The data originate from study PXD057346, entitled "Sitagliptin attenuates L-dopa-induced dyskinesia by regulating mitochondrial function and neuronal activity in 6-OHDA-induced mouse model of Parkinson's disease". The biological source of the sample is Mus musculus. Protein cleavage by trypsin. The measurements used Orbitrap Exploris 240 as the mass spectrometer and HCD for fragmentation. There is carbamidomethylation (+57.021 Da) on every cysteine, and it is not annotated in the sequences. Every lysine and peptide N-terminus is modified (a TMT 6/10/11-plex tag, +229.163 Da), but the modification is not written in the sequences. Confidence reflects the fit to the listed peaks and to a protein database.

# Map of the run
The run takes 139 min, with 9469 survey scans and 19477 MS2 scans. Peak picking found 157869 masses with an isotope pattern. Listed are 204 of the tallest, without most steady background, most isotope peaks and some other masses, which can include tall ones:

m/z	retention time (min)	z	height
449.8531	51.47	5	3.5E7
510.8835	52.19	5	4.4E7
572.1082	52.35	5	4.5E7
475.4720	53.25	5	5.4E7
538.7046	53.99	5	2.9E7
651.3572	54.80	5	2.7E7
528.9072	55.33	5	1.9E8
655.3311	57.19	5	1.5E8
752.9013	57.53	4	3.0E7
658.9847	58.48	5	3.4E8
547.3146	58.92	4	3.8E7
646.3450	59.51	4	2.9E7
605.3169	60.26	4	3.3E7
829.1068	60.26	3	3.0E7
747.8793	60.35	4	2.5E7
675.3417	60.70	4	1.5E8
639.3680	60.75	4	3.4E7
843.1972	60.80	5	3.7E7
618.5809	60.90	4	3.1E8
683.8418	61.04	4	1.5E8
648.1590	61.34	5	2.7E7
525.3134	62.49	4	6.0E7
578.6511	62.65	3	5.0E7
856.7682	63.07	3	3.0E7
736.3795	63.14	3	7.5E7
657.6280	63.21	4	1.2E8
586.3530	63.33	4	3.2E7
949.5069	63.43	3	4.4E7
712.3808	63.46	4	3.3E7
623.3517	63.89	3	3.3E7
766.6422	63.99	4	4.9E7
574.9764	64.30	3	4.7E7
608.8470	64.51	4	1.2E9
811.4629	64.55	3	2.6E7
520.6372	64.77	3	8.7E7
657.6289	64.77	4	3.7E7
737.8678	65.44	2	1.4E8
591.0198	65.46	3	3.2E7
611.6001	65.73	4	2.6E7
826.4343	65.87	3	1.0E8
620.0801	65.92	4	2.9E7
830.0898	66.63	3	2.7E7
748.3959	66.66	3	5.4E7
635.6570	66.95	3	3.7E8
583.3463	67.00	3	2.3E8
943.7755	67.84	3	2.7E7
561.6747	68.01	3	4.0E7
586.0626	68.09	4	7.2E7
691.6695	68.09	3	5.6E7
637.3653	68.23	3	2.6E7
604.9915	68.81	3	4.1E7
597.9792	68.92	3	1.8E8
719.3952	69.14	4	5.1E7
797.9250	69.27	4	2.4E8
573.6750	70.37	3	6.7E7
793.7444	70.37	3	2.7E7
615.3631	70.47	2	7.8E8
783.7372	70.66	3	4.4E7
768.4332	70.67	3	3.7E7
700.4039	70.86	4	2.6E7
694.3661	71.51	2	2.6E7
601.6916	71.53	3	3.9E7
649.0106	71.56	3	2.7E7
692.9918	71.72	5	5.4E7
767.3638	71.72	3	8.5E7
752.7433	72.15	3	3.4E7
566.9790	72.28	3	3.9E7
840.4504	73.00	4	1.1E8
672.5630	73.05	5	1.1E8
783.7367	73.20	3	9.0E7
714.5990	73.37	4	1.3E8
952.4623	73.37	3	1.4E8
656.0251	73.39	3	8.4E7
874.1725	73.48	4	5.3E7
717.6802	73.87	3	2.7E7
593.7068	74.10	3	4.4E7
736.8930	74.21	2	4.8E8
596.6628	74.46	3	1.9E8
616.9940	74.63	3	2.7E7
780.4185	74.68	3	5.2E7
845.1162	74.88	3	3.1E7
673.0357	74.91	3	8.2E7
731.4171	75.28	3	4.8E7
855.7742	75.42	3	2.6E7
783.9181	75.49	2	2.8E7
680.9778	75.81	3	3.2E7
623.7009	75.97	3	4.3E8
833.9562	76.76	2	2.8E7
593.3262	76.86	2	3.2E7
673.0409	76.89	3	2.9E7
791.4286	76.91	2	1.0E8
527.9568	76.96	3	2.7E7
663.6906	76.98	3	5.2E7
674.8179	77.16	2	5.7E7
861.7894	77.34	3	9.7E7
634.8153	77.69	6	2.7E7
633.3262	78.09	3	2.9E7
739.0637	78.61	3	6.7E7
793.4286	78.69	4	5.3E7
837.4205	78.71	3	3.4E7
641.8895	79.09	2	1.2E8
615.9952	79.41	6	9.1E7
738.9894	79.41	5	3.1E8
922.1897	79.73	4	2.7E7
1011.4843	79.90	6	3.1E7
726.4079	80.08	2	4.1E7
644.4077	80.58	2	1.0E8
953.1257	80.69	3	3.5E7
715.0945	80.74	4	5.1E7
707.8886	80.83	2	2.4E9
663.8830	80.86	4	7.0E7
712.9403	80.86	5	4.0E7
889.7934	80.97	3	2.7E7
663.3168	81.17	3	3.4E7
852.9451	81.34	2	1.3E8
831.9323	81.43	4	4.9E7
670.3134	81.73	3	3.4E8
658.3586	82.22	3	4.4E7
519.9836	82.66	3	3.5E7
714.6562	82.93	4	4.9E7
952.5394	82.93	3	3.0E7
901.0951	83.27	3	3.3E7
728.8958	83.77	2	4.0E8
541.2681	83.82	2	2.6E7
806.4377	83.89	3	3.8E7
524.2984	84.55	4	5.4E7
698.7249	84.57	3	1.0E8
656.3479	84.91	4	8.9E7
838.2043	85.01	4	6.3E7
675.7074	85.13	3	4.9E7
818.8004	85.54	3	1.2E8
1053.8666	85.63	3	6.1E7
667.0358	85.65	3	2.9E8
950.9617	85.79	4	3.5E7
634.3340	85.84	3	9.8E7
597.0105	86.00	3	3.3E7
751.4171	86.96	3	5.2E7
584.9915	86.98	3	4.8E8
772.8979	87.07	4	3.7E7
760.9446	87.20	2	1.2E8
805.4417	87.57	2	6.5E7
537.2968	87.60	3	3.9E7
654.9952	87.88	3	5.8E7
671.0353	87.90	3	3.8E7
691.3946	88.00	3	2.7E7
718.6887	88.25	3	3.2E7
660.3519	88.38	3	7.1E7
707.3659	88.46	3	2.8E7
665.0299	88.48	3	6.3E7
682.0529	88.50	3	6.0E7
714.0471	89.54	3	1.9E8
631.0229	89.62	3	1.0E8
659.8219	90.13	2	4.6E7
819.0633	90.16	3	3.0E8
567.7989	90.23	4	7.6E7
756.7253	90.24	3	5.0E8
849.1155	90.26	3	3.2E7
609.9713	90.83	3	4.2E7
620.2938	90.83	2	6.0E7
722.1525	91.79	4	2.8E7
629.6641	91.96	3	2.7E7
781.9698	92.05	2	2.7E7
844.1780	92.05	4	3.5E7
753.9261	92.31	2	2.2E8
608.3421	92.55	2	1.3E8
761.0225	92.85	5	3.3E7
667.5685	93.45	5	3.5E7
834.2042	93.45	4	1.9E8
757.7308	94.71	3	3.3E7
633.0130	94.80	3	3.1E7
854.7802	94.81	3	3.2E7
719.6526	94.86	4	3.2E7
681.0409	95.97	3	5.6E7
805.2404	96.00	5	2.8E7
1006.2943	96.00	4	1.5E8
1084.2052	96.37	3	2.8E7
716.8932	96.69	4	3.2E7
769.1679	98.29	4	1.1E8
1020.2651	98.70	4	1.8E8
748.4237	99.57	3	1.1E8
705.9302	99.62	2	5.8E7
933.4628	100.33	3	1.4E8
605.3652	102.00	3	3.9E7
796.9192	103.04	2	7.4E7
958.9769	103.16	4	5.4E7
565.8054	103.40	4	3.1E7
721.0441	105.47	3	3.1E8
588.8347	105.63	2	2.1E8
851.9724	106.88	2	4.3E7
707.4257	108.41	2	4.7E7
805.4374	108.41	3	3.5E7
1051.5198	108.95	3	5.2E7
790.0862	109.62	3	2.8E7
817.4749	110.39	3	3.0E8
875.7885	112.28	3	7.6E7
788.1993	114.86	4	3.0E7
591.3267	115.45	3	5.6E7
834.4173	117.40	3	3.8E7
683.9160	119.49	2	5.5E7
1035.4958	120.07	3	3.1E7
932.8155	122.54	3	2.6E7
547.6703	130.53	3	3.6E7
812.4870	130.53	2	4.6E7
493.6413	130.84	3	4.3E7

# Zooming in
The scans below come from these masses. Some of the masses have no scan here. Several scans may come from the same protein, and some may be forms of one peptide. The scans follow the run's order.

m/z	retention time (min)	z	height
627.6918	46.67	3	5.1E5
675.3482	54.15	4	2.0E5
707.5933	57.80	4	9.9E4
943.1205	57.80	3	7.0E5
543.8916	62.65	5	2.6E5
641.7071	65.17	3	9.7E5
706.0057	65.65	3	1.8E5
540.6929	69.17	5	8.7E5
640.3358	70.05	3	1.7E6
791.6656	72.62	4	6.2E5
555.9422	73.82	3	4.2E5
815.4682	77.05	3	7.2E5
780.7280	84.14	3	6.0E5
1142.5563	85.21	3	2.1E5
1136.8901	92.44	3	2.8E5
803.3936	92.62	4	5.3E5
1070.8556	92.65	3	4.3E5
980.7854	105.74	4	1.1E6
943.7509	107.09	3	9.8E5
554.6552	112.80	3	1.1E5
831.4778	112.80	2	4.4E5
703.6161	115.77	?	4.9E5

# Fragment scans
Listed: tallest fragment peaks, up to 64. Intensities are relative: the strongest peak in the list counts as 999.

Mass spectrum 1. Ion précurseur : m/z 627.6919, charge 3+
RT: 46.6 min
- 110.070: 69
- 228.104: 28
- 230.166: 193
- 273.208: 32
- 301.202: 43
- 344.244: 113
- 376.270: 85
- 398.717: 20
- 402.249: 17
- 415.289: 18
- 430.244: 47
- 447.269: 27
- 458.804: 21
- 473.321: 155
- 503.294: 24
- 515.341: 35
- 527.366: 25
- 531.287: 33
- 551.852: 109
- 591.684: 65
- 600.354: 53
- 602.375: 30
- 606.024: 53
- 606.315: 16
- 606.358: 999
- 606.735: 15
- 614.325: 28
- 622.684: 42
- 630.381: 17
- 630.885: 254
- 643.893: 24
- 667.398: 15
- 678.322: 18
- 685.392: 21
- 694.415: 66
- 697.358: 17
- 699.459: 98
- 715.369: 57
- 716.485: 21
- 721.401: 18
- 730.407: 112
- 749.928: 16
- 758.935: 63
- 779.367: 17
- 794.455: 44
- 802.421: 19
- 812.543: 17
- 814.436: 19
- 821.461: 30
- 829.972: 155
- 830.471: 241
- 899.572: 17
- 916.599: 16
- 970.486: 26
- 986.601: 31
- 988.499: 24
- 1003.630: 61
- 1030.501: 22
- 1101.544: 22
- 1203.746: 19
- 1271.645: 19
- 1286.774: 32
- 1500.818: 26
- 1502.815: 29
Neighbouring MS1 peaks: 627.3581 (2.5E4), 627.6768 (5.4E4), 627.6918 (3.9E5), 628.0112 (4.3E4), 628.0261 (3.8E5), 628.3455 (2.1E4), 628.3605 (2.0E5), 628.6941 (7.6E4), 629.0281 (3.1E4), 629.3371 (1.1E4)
Annotated peaks: 376.270 -> y1; 716.485 -> y4; 415.289 -> y5(2+); 916.599 -> y6; 458.804 -> y6(2+); 1003.630 -> y7; 551.852 -> y8(2+); 1203.746 -> y9; 602.375 -> y9(2+); 301.202 -> b1; 430.244 -> b2; 531.287 -> b3; 678.322 -> b4; 779.367 -> b5; 515.341 -> y2-NH3; 699.459 -> y4-NH3; 812.543 -> y5-NH3; 899.572 -> y6-NH3; 986.601 -> y7-NH3; 1286.774 -> y10-CH4SO; 614.325 -> b4-CH4SO; 715.369 -> b5-CH4SO; 814.436 -> b6-CH4SO; 988.499 -> b8-CH4SO; 273.208 -> a1; 402.249 -> a2; 503.294 -> a3; 606.358 -> p-CH4SO(3+); 230.166 -> intact tag
Match: AETM[Oxidation]TVSSLAIRK, 0.99
From: Erythrocyte membrane protein band 4.1 like 1 (Epb41l1, E9PV14)
Likely co-fragmented peptide: IIACDGGGGALGHPK (3+), giving 473.321 -> y2; 527.366 -> b3; 667.398 -> y4; 802.421 -> b5; 1030.501 -> b9; 1101.544 -> b10; 1271.645 -> b12

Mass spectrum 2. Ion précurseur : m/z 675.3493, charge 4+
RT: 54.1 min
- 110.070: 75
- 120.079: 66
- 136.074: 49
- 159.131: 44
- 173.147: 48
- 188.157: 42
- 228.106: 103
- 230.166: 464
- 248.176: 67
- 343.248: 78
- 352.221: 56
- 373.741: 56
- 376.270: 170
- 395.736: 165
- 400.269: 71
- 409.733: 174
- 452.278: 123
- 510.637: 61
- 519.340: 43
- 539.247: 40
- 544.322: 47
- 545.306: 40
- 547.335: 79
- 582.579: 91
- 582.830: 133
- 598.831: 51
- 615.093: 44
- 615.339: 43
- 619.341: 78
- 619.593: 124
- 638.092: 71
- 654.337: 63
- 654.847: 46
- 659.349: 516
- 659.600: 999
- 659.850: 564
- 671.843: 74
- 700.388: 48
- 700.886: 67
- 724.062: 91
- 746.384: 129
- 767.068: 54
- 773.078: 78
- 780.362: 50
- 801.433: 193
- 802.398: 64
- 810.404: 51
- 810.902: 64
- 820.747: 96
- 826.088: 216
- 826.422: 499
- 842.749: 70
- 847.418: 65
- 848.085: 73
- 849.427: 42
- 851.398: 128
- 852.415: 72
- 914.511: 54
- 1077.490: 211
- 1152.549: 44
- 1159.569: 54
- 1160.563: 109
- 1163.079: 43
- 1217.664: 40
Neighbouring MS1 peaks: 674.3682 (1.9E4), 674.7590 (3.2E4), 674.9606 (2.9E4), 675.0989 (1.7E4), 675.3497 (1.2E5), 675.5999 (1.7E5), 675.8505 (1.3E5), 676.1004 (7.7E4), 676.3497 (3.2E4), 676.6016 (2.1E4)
Annotated peaks: 780.362 -> y4; 851.398 -> y5; 1077.490 -> y7; 539.247 -> y7(2+); 746.384 -> y9(2+); 810.902 -> y10(2+); 343.248 -> b1; 400.269 -> b2; 547.335 -> b3; 352.221 -> b4(2+); 409.733 -> b5(2+); 802.398 -> y10-NH3(2+); 801.433 -> b5-NH3; 914.511 -> b6-NH3; 519.340 -> a3; 659.349 -> p-CH4SO(4+); 120.079 -> immonium F; 230.166 -> intact tag; 659.600 -> p-CH4SO(4+) iso1; 659.850 -> p-CH4SO(4+) iso2
Match: LGFRDLM[Oxidation]EGKPEAKDEC, 0.99
From: Cytochrome c oxidase assembly protein COX19 (Cox19, Q8K0C8)

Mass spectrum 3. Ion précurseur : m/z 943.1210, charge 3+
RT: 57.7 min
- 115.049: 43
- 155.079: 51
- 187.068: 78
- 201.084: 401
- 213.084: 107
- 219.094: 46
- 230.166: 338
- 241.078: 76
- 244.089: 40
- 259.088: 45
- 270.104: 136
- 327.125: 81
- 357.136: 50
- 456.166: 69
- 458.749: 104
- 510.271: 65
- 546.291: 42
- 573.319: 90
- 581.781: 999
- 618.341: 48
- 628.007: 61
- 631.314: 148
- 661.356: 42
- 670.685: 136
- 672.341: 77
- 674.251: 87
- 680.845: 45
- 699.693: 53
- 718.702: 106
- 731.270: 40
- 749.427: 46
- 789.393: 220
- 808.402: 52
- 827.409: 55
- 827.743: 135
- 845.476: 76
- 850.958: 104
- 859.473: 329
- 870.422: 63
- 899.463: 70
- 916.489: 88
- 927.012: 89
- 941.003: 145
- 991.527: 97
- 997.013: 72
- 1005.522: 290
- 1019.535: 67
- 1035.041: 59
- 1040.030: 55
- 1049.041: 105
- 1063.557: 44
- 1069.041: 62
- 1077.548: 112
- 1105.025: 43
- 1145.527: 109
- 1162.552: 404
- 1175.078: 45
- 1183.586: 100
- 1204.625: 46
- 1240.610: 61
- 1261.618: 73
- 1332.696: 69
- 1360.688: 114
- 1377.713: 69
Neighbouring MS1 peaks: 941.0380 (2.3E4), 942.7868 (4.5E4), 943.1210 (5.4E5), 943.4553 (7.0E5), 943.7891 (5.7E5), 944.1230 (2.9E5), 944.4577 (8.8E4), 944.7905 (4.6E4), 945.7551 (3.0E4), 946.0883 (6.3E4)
Annotated peaks: 219.094 -> y2; 674.251 -> y7; 731.270 -> y8; 916.489 -> b6; 458.749 -> b6(2+); 1162.552 -> b8; 581.781 -> b8(2+); 1261.618 -> b9; 631.314 -> b9(2+); 1360.688 -> b10; 680.845 -> b10(2+); 859.473 -> b11(2+); 941.003 -> b12(2+); 1005.522 -> b13(2+); 1049.041 -> b14(2+); 1077.548 -> b15(2+); 1183.586 -> b17(2+); 1240.610 -> b19(2+); 201.084 -> y2-H2O; 672.341 -> b4-NH3; 899.463 -> b6-NH3; 1145.527 -> b8-NH3; 850.958 -> b11-NH3(2+); 997.013 -> b13-NH3(2+); 1040.030 -> b14-H2O(2+); 1069.041 -> b15-NH3(2+); 1175.078 -> b17-NH3(2+); 1332.696 -> a10; 115.049 -> int(GG); 155.079 -> int(GP); 187.068 -> int(GE); 213.084 -> int(PD); 241.078 -> int(EE-H2O); 244.089 -> int(GGE); 259.088 -> int(EE); 270.104 -> int(GPD); 327.125 -> int(GPDG); 357.136 -> int(SGPD); 456.166 -> int(PDGGE); 749.427 -> int(VKYE); 230.166 -> intact tag
Match: SRESLNMDVVKYESGPDGGEEA, 0.99
From: Kinesin light chain 1 (Klc1, O88447)

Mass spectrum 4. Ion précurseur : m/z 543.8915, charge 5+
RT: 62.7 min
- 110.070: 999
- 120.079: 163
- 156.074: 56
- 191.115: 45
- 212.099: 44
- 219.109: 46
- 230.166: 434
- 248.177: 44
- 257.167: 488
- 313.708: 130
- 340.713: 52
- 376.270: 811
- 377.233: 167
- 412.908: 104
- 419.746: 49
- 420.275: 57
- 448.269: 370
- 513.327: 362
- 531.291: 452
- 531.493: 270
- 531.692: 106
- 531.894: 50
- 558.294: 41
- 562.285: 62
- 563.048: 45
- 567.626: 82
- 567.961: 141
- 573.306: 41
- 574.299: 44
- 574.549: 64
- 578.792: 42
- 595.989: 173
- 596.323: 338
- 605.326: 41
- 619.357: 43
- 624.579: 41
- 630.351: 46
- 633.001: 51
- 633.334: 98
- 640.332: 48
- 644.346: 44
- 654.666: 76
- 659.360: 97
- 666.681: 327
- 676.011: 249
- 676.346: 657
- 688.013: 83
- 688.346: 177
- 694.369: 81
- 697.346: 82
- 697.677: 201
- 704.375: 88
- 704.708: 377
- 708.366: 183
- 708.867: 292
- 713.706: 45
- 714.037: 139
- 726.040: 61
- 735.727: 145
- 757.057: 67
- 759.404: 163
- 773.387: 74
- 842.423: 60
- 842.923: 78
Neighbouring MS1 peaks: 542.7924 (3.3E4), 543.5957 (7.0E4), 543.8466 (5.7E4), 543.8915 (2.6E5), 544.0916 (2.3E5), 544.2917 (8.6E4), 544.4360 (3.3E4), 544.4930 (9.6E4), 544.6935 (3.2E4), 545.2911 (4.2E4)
Annotated peaks: 376.270 -> y1; 513.327 -> y2; 257.167 -> y2(2+); 313.708 -> y3(2+); 377.233 -> b1; 448.269 -> b2; 659.360 -> b4; 708.366 -> b10(2+); 567.626 -> b12(3+); 605.326 -> b13(3+); 697.346 -> b15(3+); 578.792 -> b8-NH3(2+); 842.423 -> b12-NH3(2+); 420.275 -> a2; 110.070 -> immonium H; 120.079 -> immonium F; 230.166 -> intact tag; 567.961 -> b12(3+) iso1; 697.677 -> b15(3+) iso1; 708.867 -> b10(2+) iso1; 842.923 -> b12-NH3(2+) iso1
Match: FAPNQTRELEERIM[Oxidation]ELHK, 0.99
From: Erythrocyte membrane protein band 4.1 like 1 (Epb41l1, E9PV14)

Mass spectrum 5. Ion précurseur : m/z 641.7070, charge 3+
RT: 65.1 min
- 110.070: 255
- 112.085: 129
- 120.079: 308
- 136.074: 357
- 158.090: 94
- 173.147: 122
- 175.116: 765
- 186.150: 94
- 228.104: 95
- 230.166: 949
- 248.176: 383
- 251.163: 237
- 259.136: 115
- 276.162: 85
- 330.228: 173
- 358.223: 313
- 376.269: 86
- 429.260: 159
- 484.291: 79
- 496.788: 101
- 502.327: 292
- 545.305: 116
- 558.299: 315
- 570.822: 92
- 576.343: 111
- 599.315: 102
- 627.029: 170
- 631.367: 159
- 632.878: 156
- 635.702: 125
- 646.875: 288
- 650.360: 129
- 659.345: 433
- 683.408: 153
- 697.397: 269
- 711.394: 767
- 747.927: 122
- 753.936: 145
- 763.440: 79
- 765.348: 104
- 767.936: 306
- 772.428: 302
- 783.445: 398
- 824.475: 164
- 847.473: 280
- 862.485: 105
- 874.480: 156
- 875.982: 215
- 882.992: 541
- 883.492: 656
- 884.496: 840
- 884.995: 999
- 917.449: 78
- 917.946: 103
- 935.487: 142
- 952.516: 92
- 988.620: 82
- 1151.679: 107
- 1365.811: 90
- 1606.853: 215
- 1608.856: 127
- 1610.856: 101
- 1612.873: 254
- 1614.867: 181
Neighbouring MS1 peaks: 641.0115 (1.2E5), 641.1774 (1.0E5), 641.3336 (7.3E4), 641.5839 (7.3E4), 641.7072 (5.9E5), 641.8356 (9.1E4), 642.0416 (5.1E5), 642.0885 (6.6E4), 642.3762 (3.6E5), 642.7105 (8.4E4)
Annotated peaks: 175.116 -> y1; 276.162 -> y2; 502.327 -> y4; 631.367 -> y5; 988.620 -> y6; 1151.679 -> y7; 576.343 -> y7(2+); 632.878 -> y8(2+); 1365.811 -> y9; 683.408 -> y9(2+); 747.927 -> y10(2+); 783.445 -> y11(2+); 358.223 -> b1; 429.260 -> b2; 558.299 -> b3; 659.345 -> b4; 772.428 -> b5; 935.487 -> b6; 646.875 -> b7(2+); 711.394 -> b8(2+); 767.936 -> b9(2+); 824.475 -> b10(2+); 158.090 -> y1-NH3; 259.136 -> y2-NH3; 330.228 -> a1; 635.702 -> p-H2O(3+); 650.360 -> int(YKE); 763.440 -> int(LYKE); 112.085 -> immonium R-NH3; 136.074 -> immonium Y; 230.166 -> intact tag
Match: QAETLYKEILTR, 0.99
From: Kinesin light chain 1 (Klc1, O88447)

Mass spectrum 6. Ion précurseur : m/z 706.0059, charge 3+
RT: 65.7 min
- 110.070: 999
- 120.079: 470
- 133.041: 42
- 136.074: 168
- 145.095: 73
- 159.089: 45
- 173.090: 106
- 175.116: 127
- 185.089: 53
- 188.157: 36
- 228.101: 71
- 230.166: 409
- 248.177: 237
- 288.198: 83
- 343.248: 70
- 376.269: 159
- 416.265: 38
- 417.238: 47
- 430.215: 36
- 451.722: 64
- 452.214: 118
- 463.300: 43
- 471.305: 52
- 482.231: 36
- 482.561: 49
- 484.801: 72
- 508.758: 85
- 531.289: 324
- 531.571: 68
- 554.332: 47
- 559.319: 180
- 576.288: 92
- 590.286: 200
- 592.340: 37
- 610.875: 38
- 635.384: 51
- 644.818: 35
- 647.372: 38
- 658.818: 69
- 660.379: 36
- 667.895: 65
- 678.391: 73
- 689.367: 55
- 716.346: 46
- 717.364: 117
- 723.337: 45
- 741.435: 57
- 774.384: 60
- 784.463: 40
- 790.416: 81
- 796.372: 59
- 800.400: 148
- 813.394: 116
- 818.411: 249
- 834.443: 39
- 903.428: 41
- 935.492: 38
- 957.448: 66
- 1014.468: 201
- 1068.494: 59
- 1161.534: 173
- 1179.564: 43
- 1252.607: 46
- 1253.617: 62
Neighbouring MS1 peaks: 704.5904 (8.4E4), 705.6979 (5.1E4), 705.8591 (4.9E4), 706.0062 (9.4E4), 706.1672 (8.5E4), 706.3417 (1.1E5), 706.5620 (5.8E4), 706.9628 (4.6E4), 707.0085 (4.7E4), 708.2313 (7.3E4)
Annotated peaks: 175.116 -> y1; 288.198 -> y2; 417.238 -> y3; 716.346 -> y6; 813.394 -> y7; 957.448 -> y9; 1014.468 -> y10; 1161.534 -> y11; 416.265 -> b2; 531.289 -> b3; 717.364 -> b4; 818.411 -> b5; 796.372 -> y7-NH3; 800.400 -> b5-H2O; 689.367 -> a4; 790.416 -> a5; 185.089 -> int(SP); 110.070 -> immonium H; 120.079 -> immonium F; 159.089 -> immonium W; 230.166 -> intact tag
Match: SVDWTHFGGSPPSDELR, 0.99
From: Hamartin (Tsc1, Q9EP53)

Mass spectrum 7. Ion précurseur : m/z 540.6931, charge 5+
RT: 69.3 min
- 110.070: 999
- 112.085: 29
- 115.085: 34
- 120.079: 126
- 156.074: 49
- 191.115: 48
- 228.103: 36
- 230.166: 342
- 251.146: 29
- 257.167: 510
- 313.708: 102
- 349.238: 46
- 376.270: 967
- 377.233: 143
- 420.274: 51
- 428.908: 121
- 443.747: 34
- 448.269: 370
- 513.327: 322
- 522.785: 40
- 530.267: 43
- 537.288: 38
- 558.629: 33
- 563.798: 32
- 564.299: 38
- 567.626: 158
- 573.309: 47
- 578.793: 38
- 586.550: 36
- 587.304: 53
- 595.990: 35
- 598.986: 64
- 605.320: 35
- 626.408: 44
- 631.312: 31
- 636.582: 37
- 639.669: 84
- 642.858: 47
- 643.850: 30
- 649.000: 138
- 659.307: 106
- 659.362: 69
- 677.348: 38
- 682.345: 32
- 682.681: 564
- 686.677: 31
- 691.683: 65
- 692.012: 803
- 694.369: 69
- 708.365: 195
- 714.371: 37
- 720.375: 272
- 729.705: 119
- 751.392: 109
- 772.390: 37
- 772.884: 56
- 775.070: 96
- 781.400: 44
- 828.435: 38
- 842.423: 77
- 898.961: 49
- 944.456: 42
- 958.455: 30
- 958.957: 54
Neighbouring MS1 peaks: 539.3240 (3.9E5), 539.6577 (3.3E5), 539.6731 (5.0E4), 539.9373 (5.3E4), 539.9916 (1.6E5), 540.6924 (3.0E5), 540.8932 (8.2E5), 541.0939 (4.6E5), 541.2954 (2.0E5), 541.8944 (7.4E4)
Compared with scan 4, this peptide measures about 15.99 Da lighter. Recurring here: scan 4's b4, b10(2+), b12(3+), b13(3+), y1, y2, y2(2+) and y3(2+). Moved by the same mass, divided by the ion's charge: that scan's b15(3+) to 692.012.
Annotated peaks: 376.270 -> y1; 513.327 -> y2; 257.167 -> y2(2+); 626.408 -> y3; 313.708 -> y3(2+); 443.747 -> y5(2+); 642.858 -> y8(2+); 428.908 -> y8(3+); 828.435 -> y11(2+); 751.392 -> y16(3+); 775.070 -> y17(3+); 377.233 -> b1; 448.269 -> b2; 659.362 -> b4; 522.785 -> b7(2+); 587.304 -> b8(2+); 643.850 -> b9(2+); 708.365 -> b10(2+); 772.884 -> b11(2+); 567.626 -> b12(3+); 605.320 -> b13(3+); 649.000 -> b14(3+); 692.012 -> b15(3+); 729.705 -> b16(3+); 578.793 -> b8-NH3(2+); 842.423 -> b12-NH3(2+); 898.961 -> b13-NH3(2+); 349.238 -> a1; 420.274 -> a2; 537.288 -> p-NH3(5+); 251.146 -> int(LH); 530.267 -> int(ERIM); 110.070 -> immonium H; 112.085 -> immonium R-NH3; 120.079 -> immonium F; 230.166 -> intact tag
Match: FAPNQTRELEERIMELHK, 0.99
From: Erythrocyte membrane protein band 4.1 like 1 (Epb41l1, E9PV14)

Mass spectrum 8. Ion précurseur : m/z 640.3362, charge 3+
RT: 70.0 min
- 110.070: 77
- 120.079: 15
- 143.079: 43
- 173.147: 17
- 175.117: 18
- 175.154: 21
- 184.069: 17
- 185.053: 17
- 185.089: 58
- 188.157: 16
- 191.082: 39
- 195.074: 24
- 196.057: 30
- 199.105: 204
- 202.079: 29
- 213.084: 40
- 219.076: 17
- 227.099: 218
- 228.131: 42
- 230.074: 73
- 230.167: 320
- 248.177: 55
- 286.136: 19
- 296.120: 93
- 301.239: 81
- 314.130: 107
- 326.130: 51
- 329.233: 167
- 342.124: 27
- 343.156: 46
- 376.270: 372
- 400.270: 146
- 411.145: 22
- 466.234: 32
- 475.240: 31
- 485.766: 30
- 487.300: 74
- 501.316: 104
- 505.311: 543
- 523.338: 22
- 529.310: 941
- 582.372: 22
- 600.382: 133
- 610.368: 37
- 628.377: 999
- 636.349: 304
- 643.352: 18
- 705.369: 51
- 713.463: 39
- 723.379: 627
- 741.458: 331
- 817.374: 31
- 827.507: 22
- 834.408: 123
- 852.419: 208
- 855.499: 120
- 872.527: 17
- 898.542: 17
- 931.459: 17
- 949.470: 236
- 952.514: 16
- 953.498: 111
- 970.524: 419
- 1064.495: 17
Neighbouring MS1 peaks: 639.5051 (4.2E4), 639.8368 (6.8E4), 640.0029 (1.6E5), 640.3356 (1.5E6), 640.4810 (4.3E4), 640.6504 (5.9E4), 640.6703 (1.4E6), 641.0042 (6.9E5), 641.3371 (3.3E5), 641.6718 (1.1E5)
Annotated peaks: 376.270 -> y1; 505.311 -> y2; 636.349 -> y3; 723.379 -> y4; 852.419 -> y5; 949.470 -> y6; 475.240 -> y6(2+); 1064.495 -> y7; 329.233 -> b1; 400.270 -> b2; 529.310 -> b3; 628.377 -> b4; 741.458 -> b5; 855.499 -> b6; 970.524 -> b7; 487.300 -> y2-H2O; 705.369 -> y4-H2O; 834.408 -> y5-H2O; 931.459 -> y6-H2O; 466.234 -> y6-H2O(2+); 610.368 -> b4-H2O; 952.514 -> b7-H2O; 953.498 -> b7-NH3; 301.239 -> a1; 501.316 -> a3; 600.382 -> a4; 713.463 -> a5; 827.507 -> a6; 185.089 -> int(DP-CO); 191.082 -> int(SM-CO); 199.105 -> int(PE-CO); 202.079 -> int(ND-CO); 213.084 -> int(DP); 219.076 -> int(SM); 227.099 -> int(PE); 228.131 -> int(LN); 230.074 -> int(ND); 296.120 -> int(PES-H2O); 314.130 -> int(PES); 342.124 -> int(DPE); 343.156 -> int(LND); 230.167 -> intact tag
Match: VAEVLNDPESMEK, 0.99
From: Kinesin light chain 1 (Klc1, O88447)

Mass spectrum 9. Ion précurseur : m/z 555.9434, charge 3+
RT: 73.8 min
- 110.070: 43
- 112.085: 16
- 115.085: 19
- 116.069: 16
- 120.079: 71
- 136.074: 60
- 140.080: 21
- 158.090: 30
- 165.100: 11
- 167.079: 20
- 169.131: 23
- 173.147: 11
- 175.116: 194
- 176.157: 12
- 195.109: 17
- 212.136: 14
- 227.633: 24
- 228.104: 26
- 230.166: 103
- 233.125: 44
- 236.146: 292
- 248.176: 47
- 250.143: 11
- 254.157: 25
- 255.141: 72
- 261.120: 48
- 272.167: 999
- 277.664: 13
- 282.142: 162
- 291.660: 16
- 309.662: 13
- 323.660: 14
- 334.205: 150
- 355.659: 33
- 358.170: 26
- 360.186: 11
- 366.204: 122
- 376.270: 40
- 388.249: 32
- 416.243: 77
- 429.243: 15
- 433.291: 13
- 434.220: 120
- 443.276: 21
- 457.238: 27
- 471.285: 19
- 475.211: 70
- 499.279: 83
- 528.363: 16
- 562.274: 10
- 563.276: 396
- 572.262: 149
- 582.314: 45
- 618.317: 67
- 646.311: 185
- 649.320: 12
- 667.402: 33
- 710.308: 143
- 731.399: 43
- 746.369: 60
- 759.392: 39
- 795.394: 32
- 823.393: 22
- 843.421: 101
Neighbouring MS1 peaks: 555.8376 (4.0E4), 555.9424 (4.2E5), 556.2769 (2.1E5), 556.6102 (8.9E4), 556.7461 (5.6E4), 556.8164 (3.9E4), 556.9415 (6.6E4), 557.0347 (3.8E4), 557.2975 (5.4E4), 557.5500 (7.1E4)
Annotated peaks: 175.116 -> y1; 272.167 -> y2; 649.320 -> y5; 746.369 -> y6; 843.421 -> y7; 416.243 -> b1; 563.276 -> b2; 710.308 -> b3; 823.393 -> b4; 158.090 -> y1-NH3; 254.157 -> y2-H2O; 255.141 -> y2-NH3; 499.279 -> b2-CH4SO; 646.311 -> b3-CH4SO; 759.392 -> b4-CH4SO; 388.249 -> a1; 795.394 -> a4; 195.109 -> int(PP); 233.125 -> int(PY-CO); 261.120 -> int(PY); 358.170 -> int(PPY); 360.186 -> int(PYV); 457.238 -> int(PPYV); 475.211 -> int(PYVD); 572.262 -> int(PPYVD); 112.085 -> immonium R-NH3; 136.074 -> immonium Y; 230.166 -> intact tag
Match: WM[Oxidation]M[Oxidation]IPPYVDPR, 0.99
From: Protein PRRC2A (Prrc2a, Q7TSC1)

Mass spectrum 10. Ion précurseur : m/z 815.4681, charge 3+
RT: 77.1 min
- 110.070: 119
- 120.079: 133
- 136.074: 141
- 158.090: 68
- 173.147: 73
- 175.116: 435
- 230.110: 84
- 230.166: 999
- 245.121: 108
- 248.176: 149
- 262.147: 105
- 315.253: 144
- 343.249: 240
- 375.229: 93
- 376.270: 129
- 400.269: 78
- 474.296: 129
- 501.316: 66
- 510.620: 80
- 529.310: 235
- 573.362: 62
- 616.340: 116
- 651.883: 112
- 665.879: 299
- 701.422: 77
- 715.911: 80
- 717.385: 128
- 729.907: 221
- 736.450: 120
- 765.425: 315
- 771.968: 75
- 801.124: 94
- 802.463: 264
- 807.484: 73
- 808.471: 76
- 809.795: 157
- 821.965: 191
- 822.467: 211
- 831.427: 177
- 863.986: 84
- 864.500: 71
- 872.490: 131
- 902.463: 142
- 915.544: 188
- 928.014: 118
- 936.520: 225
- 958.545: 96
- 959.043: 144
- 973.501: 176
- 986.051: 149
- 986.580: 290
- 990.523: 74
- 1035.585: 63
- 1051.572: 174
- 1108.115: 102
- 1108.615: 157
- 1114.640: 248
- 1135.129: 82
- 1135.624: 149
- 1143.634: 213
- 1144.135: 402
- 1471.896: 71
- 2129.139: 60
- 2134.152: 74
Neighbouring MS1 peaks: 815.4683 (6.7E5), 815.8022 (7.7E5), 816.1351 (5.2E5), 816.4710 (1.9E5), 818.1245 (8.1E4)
Annotated peaks: 175.116 -> y1; 262.147 -> y2; 375.229 -> y3; 474.296 -> y4; 573.362 -> y5; 701.422 -> y6; 802.463 -> y7; 915.544 -> y8; 986.580 -> y9; 1114.640 -> y10; 1471.896 -> y11; 736.450 -> y11(2+); 771.968 -> y12(2+); 807.484 -> y13(2+); 864.500 -> y14(2+); 958.545 -> y16(2+); 1051.572 -> y18(2+); 343.249 -> b1; 400.269 -> b2; 529.310 -> b3; 616.340 -> b4; 717.385 -> b5; 831.427 -> b6; 902.463 -> b7; 973.501 -> b8; 665.879 -> b9(2+); 729.907 -> b10(2+); 765.425 -> b11(2+); 821.965 -> b12(2+); 872.490 -> b13(2+); 936.520 -> b14(2+); 986.051 -> b15(2+); 1035.585 -> b16(2+); 158.090 -> y1-NH3; 245.121 -> y2-NH3; 315.253 -> a1; 501.316 -> a3; 809.795 -> p-NH3(3+); 230.110 -> int(TQ); 230.166 -> intact tag; 822.467 -> b12(2+) iso1; 959.043 -> y16(2+) iso1
Match: LGESTNAAKQAITQVVISR, 0.99
From: Sideroflexin-1 (Sfxn1, Q99JR1)

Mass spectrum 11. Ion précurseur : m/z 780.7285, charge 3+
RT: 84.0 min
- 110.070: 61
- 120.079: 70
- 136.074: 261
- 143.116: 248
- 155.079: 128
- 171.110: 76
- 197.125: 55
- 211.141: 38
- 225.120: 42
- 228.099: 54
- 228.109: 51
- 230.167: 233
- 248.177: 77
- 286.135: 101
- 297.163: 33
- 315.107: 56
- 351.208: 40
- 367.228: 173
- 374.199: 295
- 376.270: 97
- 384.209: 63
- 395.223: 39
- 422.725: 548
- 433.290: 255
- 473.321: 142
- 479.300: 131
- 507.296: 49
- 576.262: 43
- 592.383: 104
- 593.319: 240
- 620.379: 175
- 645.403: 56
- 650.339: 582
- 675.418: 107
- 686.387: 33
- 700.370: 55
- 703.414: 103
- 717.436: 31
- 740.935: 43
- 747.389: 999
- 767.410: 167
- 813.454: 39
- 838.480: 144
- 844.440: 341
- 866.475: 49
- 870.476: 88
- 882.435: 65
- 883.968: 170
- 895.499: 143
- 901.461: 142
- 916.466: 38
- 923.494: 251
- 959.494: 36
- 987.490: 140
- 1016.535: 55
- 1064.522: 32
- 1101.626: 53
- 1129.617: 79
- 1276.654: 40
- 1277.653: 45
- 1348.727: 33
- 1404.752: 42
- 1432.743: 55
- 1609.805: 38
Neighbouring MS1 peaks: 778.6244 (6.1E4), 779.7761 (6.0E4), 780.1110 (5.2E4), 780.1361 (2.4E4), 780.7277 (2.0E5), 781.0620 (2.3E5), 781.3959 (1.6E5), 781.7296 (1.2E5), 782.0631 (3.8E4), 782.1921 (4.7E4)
Annotated peaks: 376.270 -> y1; 433.290 -> y2; 593.319 -> y3; 297.163 -> y3(2+); 987.490 -> y17(2+); 367.228 -> b1; 747.389 -> y5-H2O; 374.199 -> y5-H2O(2+); 110.070 -> immonium H; 120.079 -> immonium F; 230.167 -> intact tag
Match: HPAAPPGGRPFTCATCGK, 0.40
From: Zinc finger protein 746 (Znf746, Q3U133), if the peptide is right

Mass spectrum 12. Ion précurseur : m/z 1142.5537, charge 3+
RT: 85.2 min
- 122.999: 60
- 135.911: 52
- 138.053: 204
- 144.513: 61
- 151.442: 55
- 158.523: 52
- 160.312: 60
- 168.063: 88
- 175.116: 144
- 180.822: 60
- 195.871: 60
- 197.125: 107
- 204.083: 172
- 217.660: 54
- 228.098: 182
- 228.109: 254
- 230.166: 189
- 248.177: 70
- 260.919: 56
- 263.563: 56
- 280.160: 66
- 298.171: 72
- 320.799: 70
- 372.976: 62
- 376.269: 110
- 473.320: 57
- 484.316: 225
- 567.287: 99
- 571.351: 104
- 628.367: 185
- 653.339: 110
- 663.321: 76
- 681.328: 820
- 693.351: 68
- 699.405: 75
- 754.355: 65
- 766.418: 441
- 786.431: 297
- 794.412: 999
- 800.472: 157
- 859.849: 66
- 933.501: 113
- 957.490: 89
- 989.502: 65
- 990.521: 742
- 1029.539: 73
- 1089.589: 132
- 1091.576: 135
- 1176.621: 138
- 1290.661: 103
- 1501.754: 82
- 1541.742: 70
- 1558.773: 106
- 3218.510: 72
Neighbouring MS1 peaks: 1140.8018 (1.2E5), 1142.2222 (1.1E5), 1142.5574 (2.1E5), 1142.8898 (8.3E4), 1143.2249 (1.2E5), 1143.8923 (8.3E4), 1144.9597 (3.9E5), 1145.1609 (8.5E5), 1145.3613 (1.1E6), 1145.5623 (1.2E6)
Annotated peaks: 175.116 -> y1; 484.316 -> y4; 571.351 -> y5; 628.367 -> y6; 699.405 -> y7; 786.431 -> y8; 933.501 -> y9; 990.521 -> y10; 1089.589 -> y11; 1176.621 -> y12; 1290.661 -> y13; 1501.754 -> y15; 1558.773 -> y16; 567.287 -> b3; 681.328 -> b4; 794.412 -> b5; 1091.576 -> b8; 1541.742 -> y16-NH3; 663.321 -> b4-H2O; 653.339 -> a4; 766.418 -> a5; 197.125 -> int(PV); 280.160 -> int(PVT-H2O); 298.171 -> int(PVT); 230.166 -> intact tag
Match: SYSNIPVTSLQGM[Oxidation]NEGPNNSVGFSAGSPVLR with an M+1 precursor, 0.60; alternatively SYSNIPVTSLQGM[Oxidation]N[Deamidated]EGPNNSVGFSAGSPVLR, 0.25; alternatively SYSNIPVTSLQ[Deamidated]GM[Oxidation]NEGPNNSVGFSAGSPVLR, 0.10
A deamidated peptide is hard to tell from a heavier isotope of the unmodified one.
From: Nuclear receptor coactivator 1 (Ncoa1, P70365)

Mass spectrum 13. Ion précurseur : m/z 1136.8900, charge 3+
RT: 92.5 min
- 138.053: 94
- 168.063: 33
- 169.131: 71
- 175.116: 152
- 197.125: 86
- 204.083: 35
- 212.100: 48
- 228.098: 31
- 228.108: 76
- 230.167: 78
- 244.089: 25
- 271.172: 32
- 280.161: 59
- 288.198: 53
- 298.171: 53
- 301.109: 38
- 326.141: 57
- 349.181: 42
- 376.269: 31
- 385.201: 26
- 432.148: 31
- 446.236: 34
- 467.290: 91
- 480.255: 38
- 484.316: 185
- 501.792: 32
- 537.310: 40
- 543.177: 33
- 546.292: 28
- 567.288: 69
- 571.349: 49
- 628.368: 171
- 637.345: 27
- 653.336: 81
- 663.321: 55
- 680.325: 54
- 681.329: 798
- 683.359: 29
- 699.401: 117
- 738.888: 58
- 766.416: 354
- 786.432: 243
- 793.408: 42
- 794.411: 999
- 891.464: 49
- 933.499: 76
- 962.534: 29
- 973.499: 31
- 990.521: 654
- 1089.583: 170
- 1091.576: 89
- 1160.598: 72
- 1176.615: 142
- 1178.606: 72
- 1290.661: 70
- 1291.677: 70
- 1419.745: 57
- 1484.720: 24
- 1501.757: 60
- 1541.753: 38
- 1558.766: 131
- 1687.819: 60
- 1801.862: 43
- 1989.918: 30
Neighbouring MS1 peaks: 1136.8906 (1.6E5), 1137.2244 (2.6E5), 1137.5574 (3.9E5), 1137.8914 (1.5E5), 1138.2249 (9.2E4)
Annotated peaks: 175.116 -> y1; 288.198 -> y2; 484.316 -> y4; 571.349 -> y5; 628.368 -> y6; 699.401 -> y7; 786.432 -> y8; 933.499 -> y9; 990.521 -> y10; 1089.583 -> y11; 1176.615 -> y12; 1290.661 -> y13; 1501.757 -> y15; 1558.766 -> y16; 1687.819 -> y17; 1801.862 -> y18; 1989.918 -> y20; 480.255 -> b2; 567.288 -> b3; 681.329 -> b4; 794.411 -> b5; 891.464 -> b6; 1091.576 -> b8; 1178.606 -> b9; 1291.677 -> b10; 1419.745 -> b11; 271.172 -> y2-NH3; 467.290 -> y4-NH3; 973.499 -> y10-NH3; 1484.720 -> y15-NH3; 1541.753 -> y16-NH3; 663.321 -> b4-H2O; 1160.598 -> b9-H2O; 653.336 -> a4; 766.416 -> a5; 169.131 -> int(PV-CO); 197.125 -> int(PV); 212.100 -> int(PN); 244.089 -> int(NE); 280.161 -> int(PVT-H2O); 298.171 -> int(PVT); 301.109 -> int(NEG); 326.141 -> int(PNN); 385.201 -> int(PVTS); 432.148 -> int(GMNE); 230.167 -> intact tag
Match: SYSNIPVTSLQGMNEGPNNSVGFSAGSPVLR, 0.99
From: Nuclear receptor coactivator 1 (Ncoa1, P70365)

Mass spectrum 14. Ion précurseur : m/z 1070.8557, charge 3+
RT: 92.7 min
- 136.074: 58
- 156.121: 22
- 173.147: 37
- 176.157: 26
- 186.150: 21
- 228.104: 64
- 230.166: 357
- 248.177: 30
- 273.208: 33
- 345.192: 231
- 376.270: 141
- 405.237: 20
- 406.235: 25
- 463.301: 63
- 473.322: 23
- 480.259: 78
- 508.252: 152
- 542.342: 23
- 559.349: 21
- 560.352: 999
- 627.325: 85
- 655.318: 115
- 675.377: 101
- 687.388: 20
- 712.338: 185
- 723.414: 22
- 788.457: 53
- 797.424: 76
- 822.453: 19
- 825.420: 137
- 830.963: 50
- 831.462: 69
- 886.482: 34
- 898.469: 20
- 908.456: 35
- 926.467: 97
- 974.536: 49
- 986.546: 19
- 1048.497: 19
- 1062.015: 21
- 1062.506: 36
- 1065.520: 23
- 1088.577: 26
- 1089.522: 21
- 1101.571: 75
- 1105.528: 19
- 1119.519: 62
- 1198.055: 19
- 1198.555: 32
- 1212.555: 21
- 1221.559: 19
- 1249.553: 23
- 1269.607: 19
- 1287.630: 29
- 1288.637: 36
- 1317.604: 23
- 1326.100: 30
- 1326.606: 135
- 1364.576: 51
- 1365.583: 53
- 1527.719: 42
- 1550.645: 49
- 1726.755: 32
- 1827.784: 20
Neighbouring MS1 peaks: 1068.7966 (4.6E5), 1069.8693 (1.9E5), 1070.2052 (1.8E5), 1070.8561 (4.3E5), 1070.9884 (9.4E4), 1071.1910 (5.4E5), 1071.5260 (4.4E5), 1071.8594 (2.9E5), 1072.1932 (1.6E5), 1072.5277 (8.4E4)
Annotated peaks: 376.270 -> y1; 463.301 -> y2; 560.352 -> y3; 675.377 -> y4; 788.457 -> y5; 974.536 -> y6; 1088.577 -> y7; 723.414 -> y8(2+); 830.963 -> y10(2+); 345.192 -> b1; 508.252 -> b2; 655.318 -> b3; 712.338 -> b4; 825.420 -> b5; 926.467 -> b6; 1089.522 -> b7; 1249.553 -> b8; 1364.576 -> b9; 1550.645 -> b11; 1326.100 -> b18(2+); 542.342 -> y3-H2O; 822.453 -> y10-NH3(2+); 908.456 -> b6-H2O; 1317.604 -> b18-NH3(2+); 480.259 -> a2; 627.325 -> a3; 797.424 -> a5; 898.469 -> a6; 1221.559 -> a8; 687.388 -> int(SQKN); 136.074 -> immonium Y; 230.166 -> intact tag; 831.462 -> y10(2+) iso1; 1365.583 -> b9 iso1
Match: DYFGLTYCDADSQKNWLDPSK, 0.99
From: Erythrocyte membrane protein band 4.1 like 1 (Epb41l1, E9PV14)

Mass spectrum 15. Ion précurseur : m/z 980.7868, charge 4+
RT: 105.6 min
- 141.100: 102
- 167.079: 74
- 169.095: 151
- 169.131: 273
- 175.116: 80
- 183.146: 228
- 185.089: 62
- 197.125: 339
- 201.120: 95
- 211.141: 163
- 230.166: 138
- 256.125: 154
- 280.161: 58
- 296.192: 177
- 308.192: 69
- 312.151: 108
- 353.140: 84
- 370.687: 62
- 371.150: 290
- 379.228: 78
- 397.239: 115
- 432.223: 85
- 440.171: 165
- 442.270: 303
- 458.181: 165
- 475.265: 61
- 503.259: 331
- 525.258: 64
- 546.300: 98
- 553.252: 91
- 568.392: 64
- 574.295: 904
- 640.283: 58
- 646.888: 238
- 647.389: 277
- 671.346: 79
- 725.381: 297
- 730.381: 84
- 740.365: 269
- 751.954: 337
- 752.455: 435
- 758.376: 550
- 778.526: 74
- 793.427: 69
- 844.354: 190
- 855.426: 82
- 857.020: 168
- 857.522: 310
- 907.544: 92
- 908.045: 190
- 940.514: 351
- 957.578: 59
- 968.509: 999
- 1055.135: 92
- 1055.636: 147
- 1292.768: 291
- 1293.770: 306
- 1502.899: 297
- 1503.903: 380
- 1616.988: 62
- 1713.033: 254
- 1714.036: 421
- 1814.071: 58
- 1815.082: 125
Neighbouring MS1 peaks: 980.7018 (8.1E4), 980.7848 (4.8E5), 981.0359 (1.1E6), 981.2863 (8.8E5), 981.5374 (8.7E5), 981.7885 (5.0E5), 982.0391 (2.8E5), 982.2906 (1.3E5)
Annotated peaks: 175.116 -> y1; 442.270 -> y4; 725.381 -> y7; 1292.768 -> y10; 646.888 -> y10(2+); 1502.899 -> y12; 751.954 -> y12(2+); 1713.033 -> y14; 857.020 -> y14(2+); 1814.071 -> y15; 907.544 -> y15(2+); 1055.135 -> y18(2+); 432.223 -> b2; 503.259 -> b3; 574.295 -> b4; 671.346 -> b5; 758.376 -> b6; 855.426 -> b7; 968.509 -> b8; 740.365 -> b6-H2O; 475.265 -> a3; 546.300 -> a4; 730.381 -> a6; 940.514 -> a8; 141.100 -> int(AP-CO); 167.079 -> int(PS-H2O); 169.095 -> int(AP); 169.131 -> int(PV-CO); 183.146 -> int(PI-CO); 185.089 -> int(PS); 197.125 -> int(PV); 201.120 -> int(SL); 211.141 -> int(PI); 256.125 -> int(APS); 296.192 -> int(PVV); 308.192 -> int(PIP); 312.151 -> int(DPV); 371.150 -> int(PASD); 379.228 -> int(PIPA); 397.239 -> int(PVVT); 458.181 -> int(PASDS); 568.392 -> int(PLK); 778.526 -> int(PLPLK); 230.166 -> intact tag; 647.389 -> y10(2+) iso1; 752.455 -> y12(2+) iso1; 857.522 -> y14(2+) iso1; 908.045 -> y15(2+) iso1; 1055.636 -> y18(2+) iso1; 1293.770 -> y10 iso1; 1503.903 -> y12 iso1; 1714.036 -> y14 iso1
Match: DSAAPSPIPASDSLSADPVVTPLPLPLKPGEPGLR, 0.90
From: FK506-binding protein 15 (Fkbp15, Q6P9Q6)

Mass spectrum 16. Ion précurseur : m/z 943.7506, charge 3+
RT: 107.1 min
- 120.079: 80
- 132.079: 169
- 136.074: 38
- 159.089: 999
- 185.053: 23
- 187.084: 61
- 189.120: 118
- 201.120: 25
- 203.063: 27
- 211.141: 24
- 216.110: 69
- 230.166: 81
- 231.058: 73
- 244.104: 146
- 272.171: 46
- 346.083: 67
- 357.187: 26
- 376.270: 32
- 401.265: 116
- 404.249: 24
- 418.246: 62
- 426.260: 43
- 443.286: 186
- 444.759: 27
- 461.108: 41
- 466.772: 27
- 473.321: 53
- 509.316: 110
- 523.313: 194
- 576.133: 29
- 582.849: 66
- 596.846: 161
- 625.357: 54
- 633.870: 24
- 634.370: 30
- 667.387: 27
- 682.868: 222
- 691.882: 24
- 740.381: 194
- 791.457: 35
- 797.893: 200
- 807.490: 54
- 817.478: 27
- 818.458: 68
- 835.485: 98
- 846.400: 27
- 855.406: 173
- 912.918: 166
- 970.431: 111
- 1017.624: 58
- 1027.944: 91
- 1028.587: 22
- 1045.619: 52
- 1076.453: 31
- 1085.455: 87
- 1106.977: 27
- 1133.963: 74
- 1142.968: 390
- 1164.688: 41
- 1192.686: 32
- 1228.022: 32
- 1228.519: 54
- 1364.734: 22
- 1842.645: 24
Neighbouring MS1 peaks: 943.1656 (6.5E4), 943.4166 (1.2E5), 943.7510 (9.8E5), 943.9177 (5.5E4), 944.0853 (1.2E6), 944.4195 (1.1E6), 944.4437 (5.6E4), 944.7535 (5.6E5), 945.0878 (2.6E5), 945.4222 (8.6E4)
Annotated peaks: 189.120 -> y2; 443.286 -> b2; 835.485 -> b6; 418.246 -> b6(2+); 466.772 -> b7(2+); 1045.619 -> b8; 523.313 -> b8(2+); 1192.686 -> b9; 596.846 -> b9(2+); 625.357 -> b10(2+); 1364.734 -> b11; 682.868 -> b11(2+); 740.381 -> b12(2+); 797.893 -> b13(2+); 855.406 -> b14(2+); 912.918 -> b15(2+); 970.431 -> b16(2+); 1027.944 -> b17(2+); 1085.455 -> b18(2+); 1142.968 -> b19(2+); 1228.022 -> b21(2+); 357.187 -> y3-H2O; 426.260 -> b2-NH3; 817.478 -> b6-H2O; 818.458 -> b6-NH3; 1028.587 -> b8-NH3; 846.400 -> b14-H2O(2+); 1076.453 -> b18-H2O(2+); 1133.963 -> b19-H2O(2+); 807.490 -> a6; 1017.624 -> a8; 1164.688 -> a9; 203.063 -> int(DD-CO); 211.141 -> int(PL); 216.110 -> int(GW-CO); 231.058 -> int(DD); 244.104 -> int(GW); 346.083 -> int(DDD); 461.108 -> int(DDDD); 120.079 -> immonium F; 159.089 -> immonium W; 230.166 -> intact tag; 1228.519 -> b21(2+) iso1
Match: GRPPPTPLFGDDDDDDDDDIGWLG, 0.99
From: FK506-binding protein 15 (Fkbp15, Q6P9Q6)

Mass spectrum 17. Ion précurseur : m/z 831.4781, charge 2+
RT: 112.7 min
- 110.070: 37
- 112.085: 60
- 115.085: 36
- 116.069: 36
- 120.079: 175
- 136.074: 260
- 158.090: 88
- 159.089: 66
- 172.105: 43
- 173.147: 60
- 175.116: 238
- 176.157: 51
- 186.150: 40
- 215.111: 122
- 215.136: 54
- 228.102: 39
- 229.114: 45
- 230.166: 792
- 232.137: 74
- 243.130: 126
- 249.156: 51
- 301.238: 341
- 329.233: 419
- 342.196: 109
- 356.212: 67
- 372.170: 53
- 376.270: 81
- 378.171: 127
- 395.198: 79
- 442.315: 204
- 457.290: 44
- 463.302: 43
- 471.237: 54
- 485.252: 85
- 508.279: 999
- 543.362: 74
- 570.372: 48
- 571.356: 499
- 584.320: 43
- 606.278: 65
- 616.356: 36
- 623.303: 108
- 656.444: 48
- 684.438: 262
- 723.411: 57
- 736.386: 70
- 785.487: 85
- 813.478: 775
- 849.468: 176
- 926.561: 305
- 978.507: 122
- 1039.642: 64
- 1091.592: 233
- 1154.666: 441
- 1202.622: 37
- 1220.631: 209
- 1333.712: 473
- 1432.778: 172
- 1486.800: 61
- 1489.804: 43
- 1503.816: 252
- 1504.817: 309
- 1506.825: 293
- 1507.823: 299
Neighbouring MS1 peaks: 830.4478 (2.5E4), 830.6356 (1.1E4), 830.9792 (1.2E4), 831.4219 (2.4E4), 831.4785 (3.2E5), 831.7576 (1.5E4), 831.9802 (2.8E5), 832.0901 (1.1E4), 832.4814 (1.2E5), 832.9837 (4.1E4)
Annotated peaks: 175.116 -> y1; 232.137 -> y2; 395.198 -> y3; 508.279 -> y4; 623.303 -> y5; 736.386 -> y6; 849.468 -> y7; 978.507 -> y8; 1091.592 -> y9; 1220.631 -> y10; 1333.712 -> y11; 329.233 -> b1; 442.315 -> b2; 571.356 -> b3; 684.438 -> b4; 813.478 -> b5; 926.561 -> b6; 1039.642 -> b7; 1154.666 -> b8; 158.090 -> y1-NH3; 215.111 -> y2-NH3; 378.171 -> y3-NH3; 606.278 -> y5-NH3; 1202.622 -> y10-H2O; 301.238 -> a1; 543.362 -> a3; 656.444 -> a4; 785.487 -> a5; 215.136 -> int(LE-CO); 229.114 -> int(LD); 243.130 -> int(LE); 342.196 -> int(ILD); 356.212 -> int(LEL); 372.170 -> int(ELE); 471.237 -> int(EILD); 485.252 -> int(LELE); 112.085 -> immonium R-NH3; 136.074 -> immonium Y; 230.166 -> intact tag
Match: VLELEILDLYGR, 0.99
From: Hamartin (Tsc1, Q9EP53)

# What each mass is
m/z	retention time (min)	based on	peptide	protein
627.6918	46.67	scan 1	AETM[Oxidation]TVSSLAIRK	Epb41l1
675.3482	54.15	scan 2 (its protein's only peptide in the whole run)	LGFRDLM[Oxidation]EGKPEAKDEC	Cox19 (rests on one peptide)
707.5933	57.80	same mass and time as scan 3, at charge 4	SRESLNMDVVKYESGPDGGEEA	Klc1
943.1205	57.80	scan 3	SRESLNMDVVKYESGPDGGEEA	Klc1
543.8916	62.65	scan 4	FAPNQTRELEERIM[Oxidation]ELHK	Epb41l1
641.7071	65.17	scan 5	QAETLYKEILTR	Klc1
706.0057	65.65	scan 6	SVDWTHFGGSPPSDELR	Tsc1
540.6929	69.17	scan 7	FAPNQTRELEERIMELHK	Epb41l1
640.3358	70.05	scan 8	VAEVLNDPESMEK	Klc1
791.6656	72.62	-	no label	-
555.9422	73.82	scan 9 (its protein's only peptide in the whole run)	WM[Oxidation]M[Oxidation]IPPYVDPR	Prrc2a (rests on one peptide)
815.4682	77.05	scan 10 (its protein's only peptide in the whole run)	LGESTNAAKQAITQVVISR	Sfxn1 (rests on one peptide)
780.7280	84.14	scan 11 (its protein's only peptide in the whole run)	HPAAPPGGRPFTCATCGK (only a guess)	Znf746, if the peptide is right (rests on one peptide)
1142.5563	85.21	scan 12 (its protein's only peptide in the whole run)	SYSNIPVTSLQGM[Oxidation]NEGPNNSVGFSAGSPVLR with an M+1 precursor (uncertain)	Ncoa1 (rests on one peptide)
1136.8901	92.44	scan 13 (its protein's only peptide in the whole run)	SYSNIPVTSLQGMNEGPNNSVGFSAGSPVLR	Ncoa1 (rests on one peptide)
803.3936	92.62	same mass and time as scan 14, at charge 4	DYFGLTYCDADSQKNWLDPSK	Epb41l1
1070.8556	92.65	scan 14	DYFGLTYCDADSQKNWLDPSK	Epb41l1
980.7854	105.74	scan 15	DSAAPSPIPASDSLSADPVVTPLPLPLKPGEPGLR	Fkbp15
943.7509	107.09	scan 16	GRPPPTPLFGDDDDDDDDDIGWLG	Fkbp15
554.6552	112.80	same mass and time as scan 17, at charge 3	VLELEILDLYGR	Tsc1
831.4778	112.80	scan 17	VLELEILDLYGR	Tsc1
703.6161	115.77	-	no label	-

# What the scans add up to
- Scans 1, 4, 7 and 14: 3 peptides of Erythrocyte membrane protein band 4.1 like 1 (Epb41l1, E9PV14). These scans cover residues 136-156, 242-259 and 1373-1385 of its 1556 residues.
- Scans 3, 5 and 8: 3 peptides of Kinesin light chain 1 (Klc1, O88447). These scans cover residues 398-409, 505-517 and 520-541 of its 541 residues.
- Scans 6 and 17: 2 peptides of Hamartin (Tsc1, Q9EP53). These scans cover residues 670-686 and 954-965 of its 1161 residues.
- Scans 15 and 16: 2 peptides of FK506-binding protein 15 (Fkbp15, Q6P9Q6). These scans cover residues 305-339 and 1193-1216 of its 1216 residues.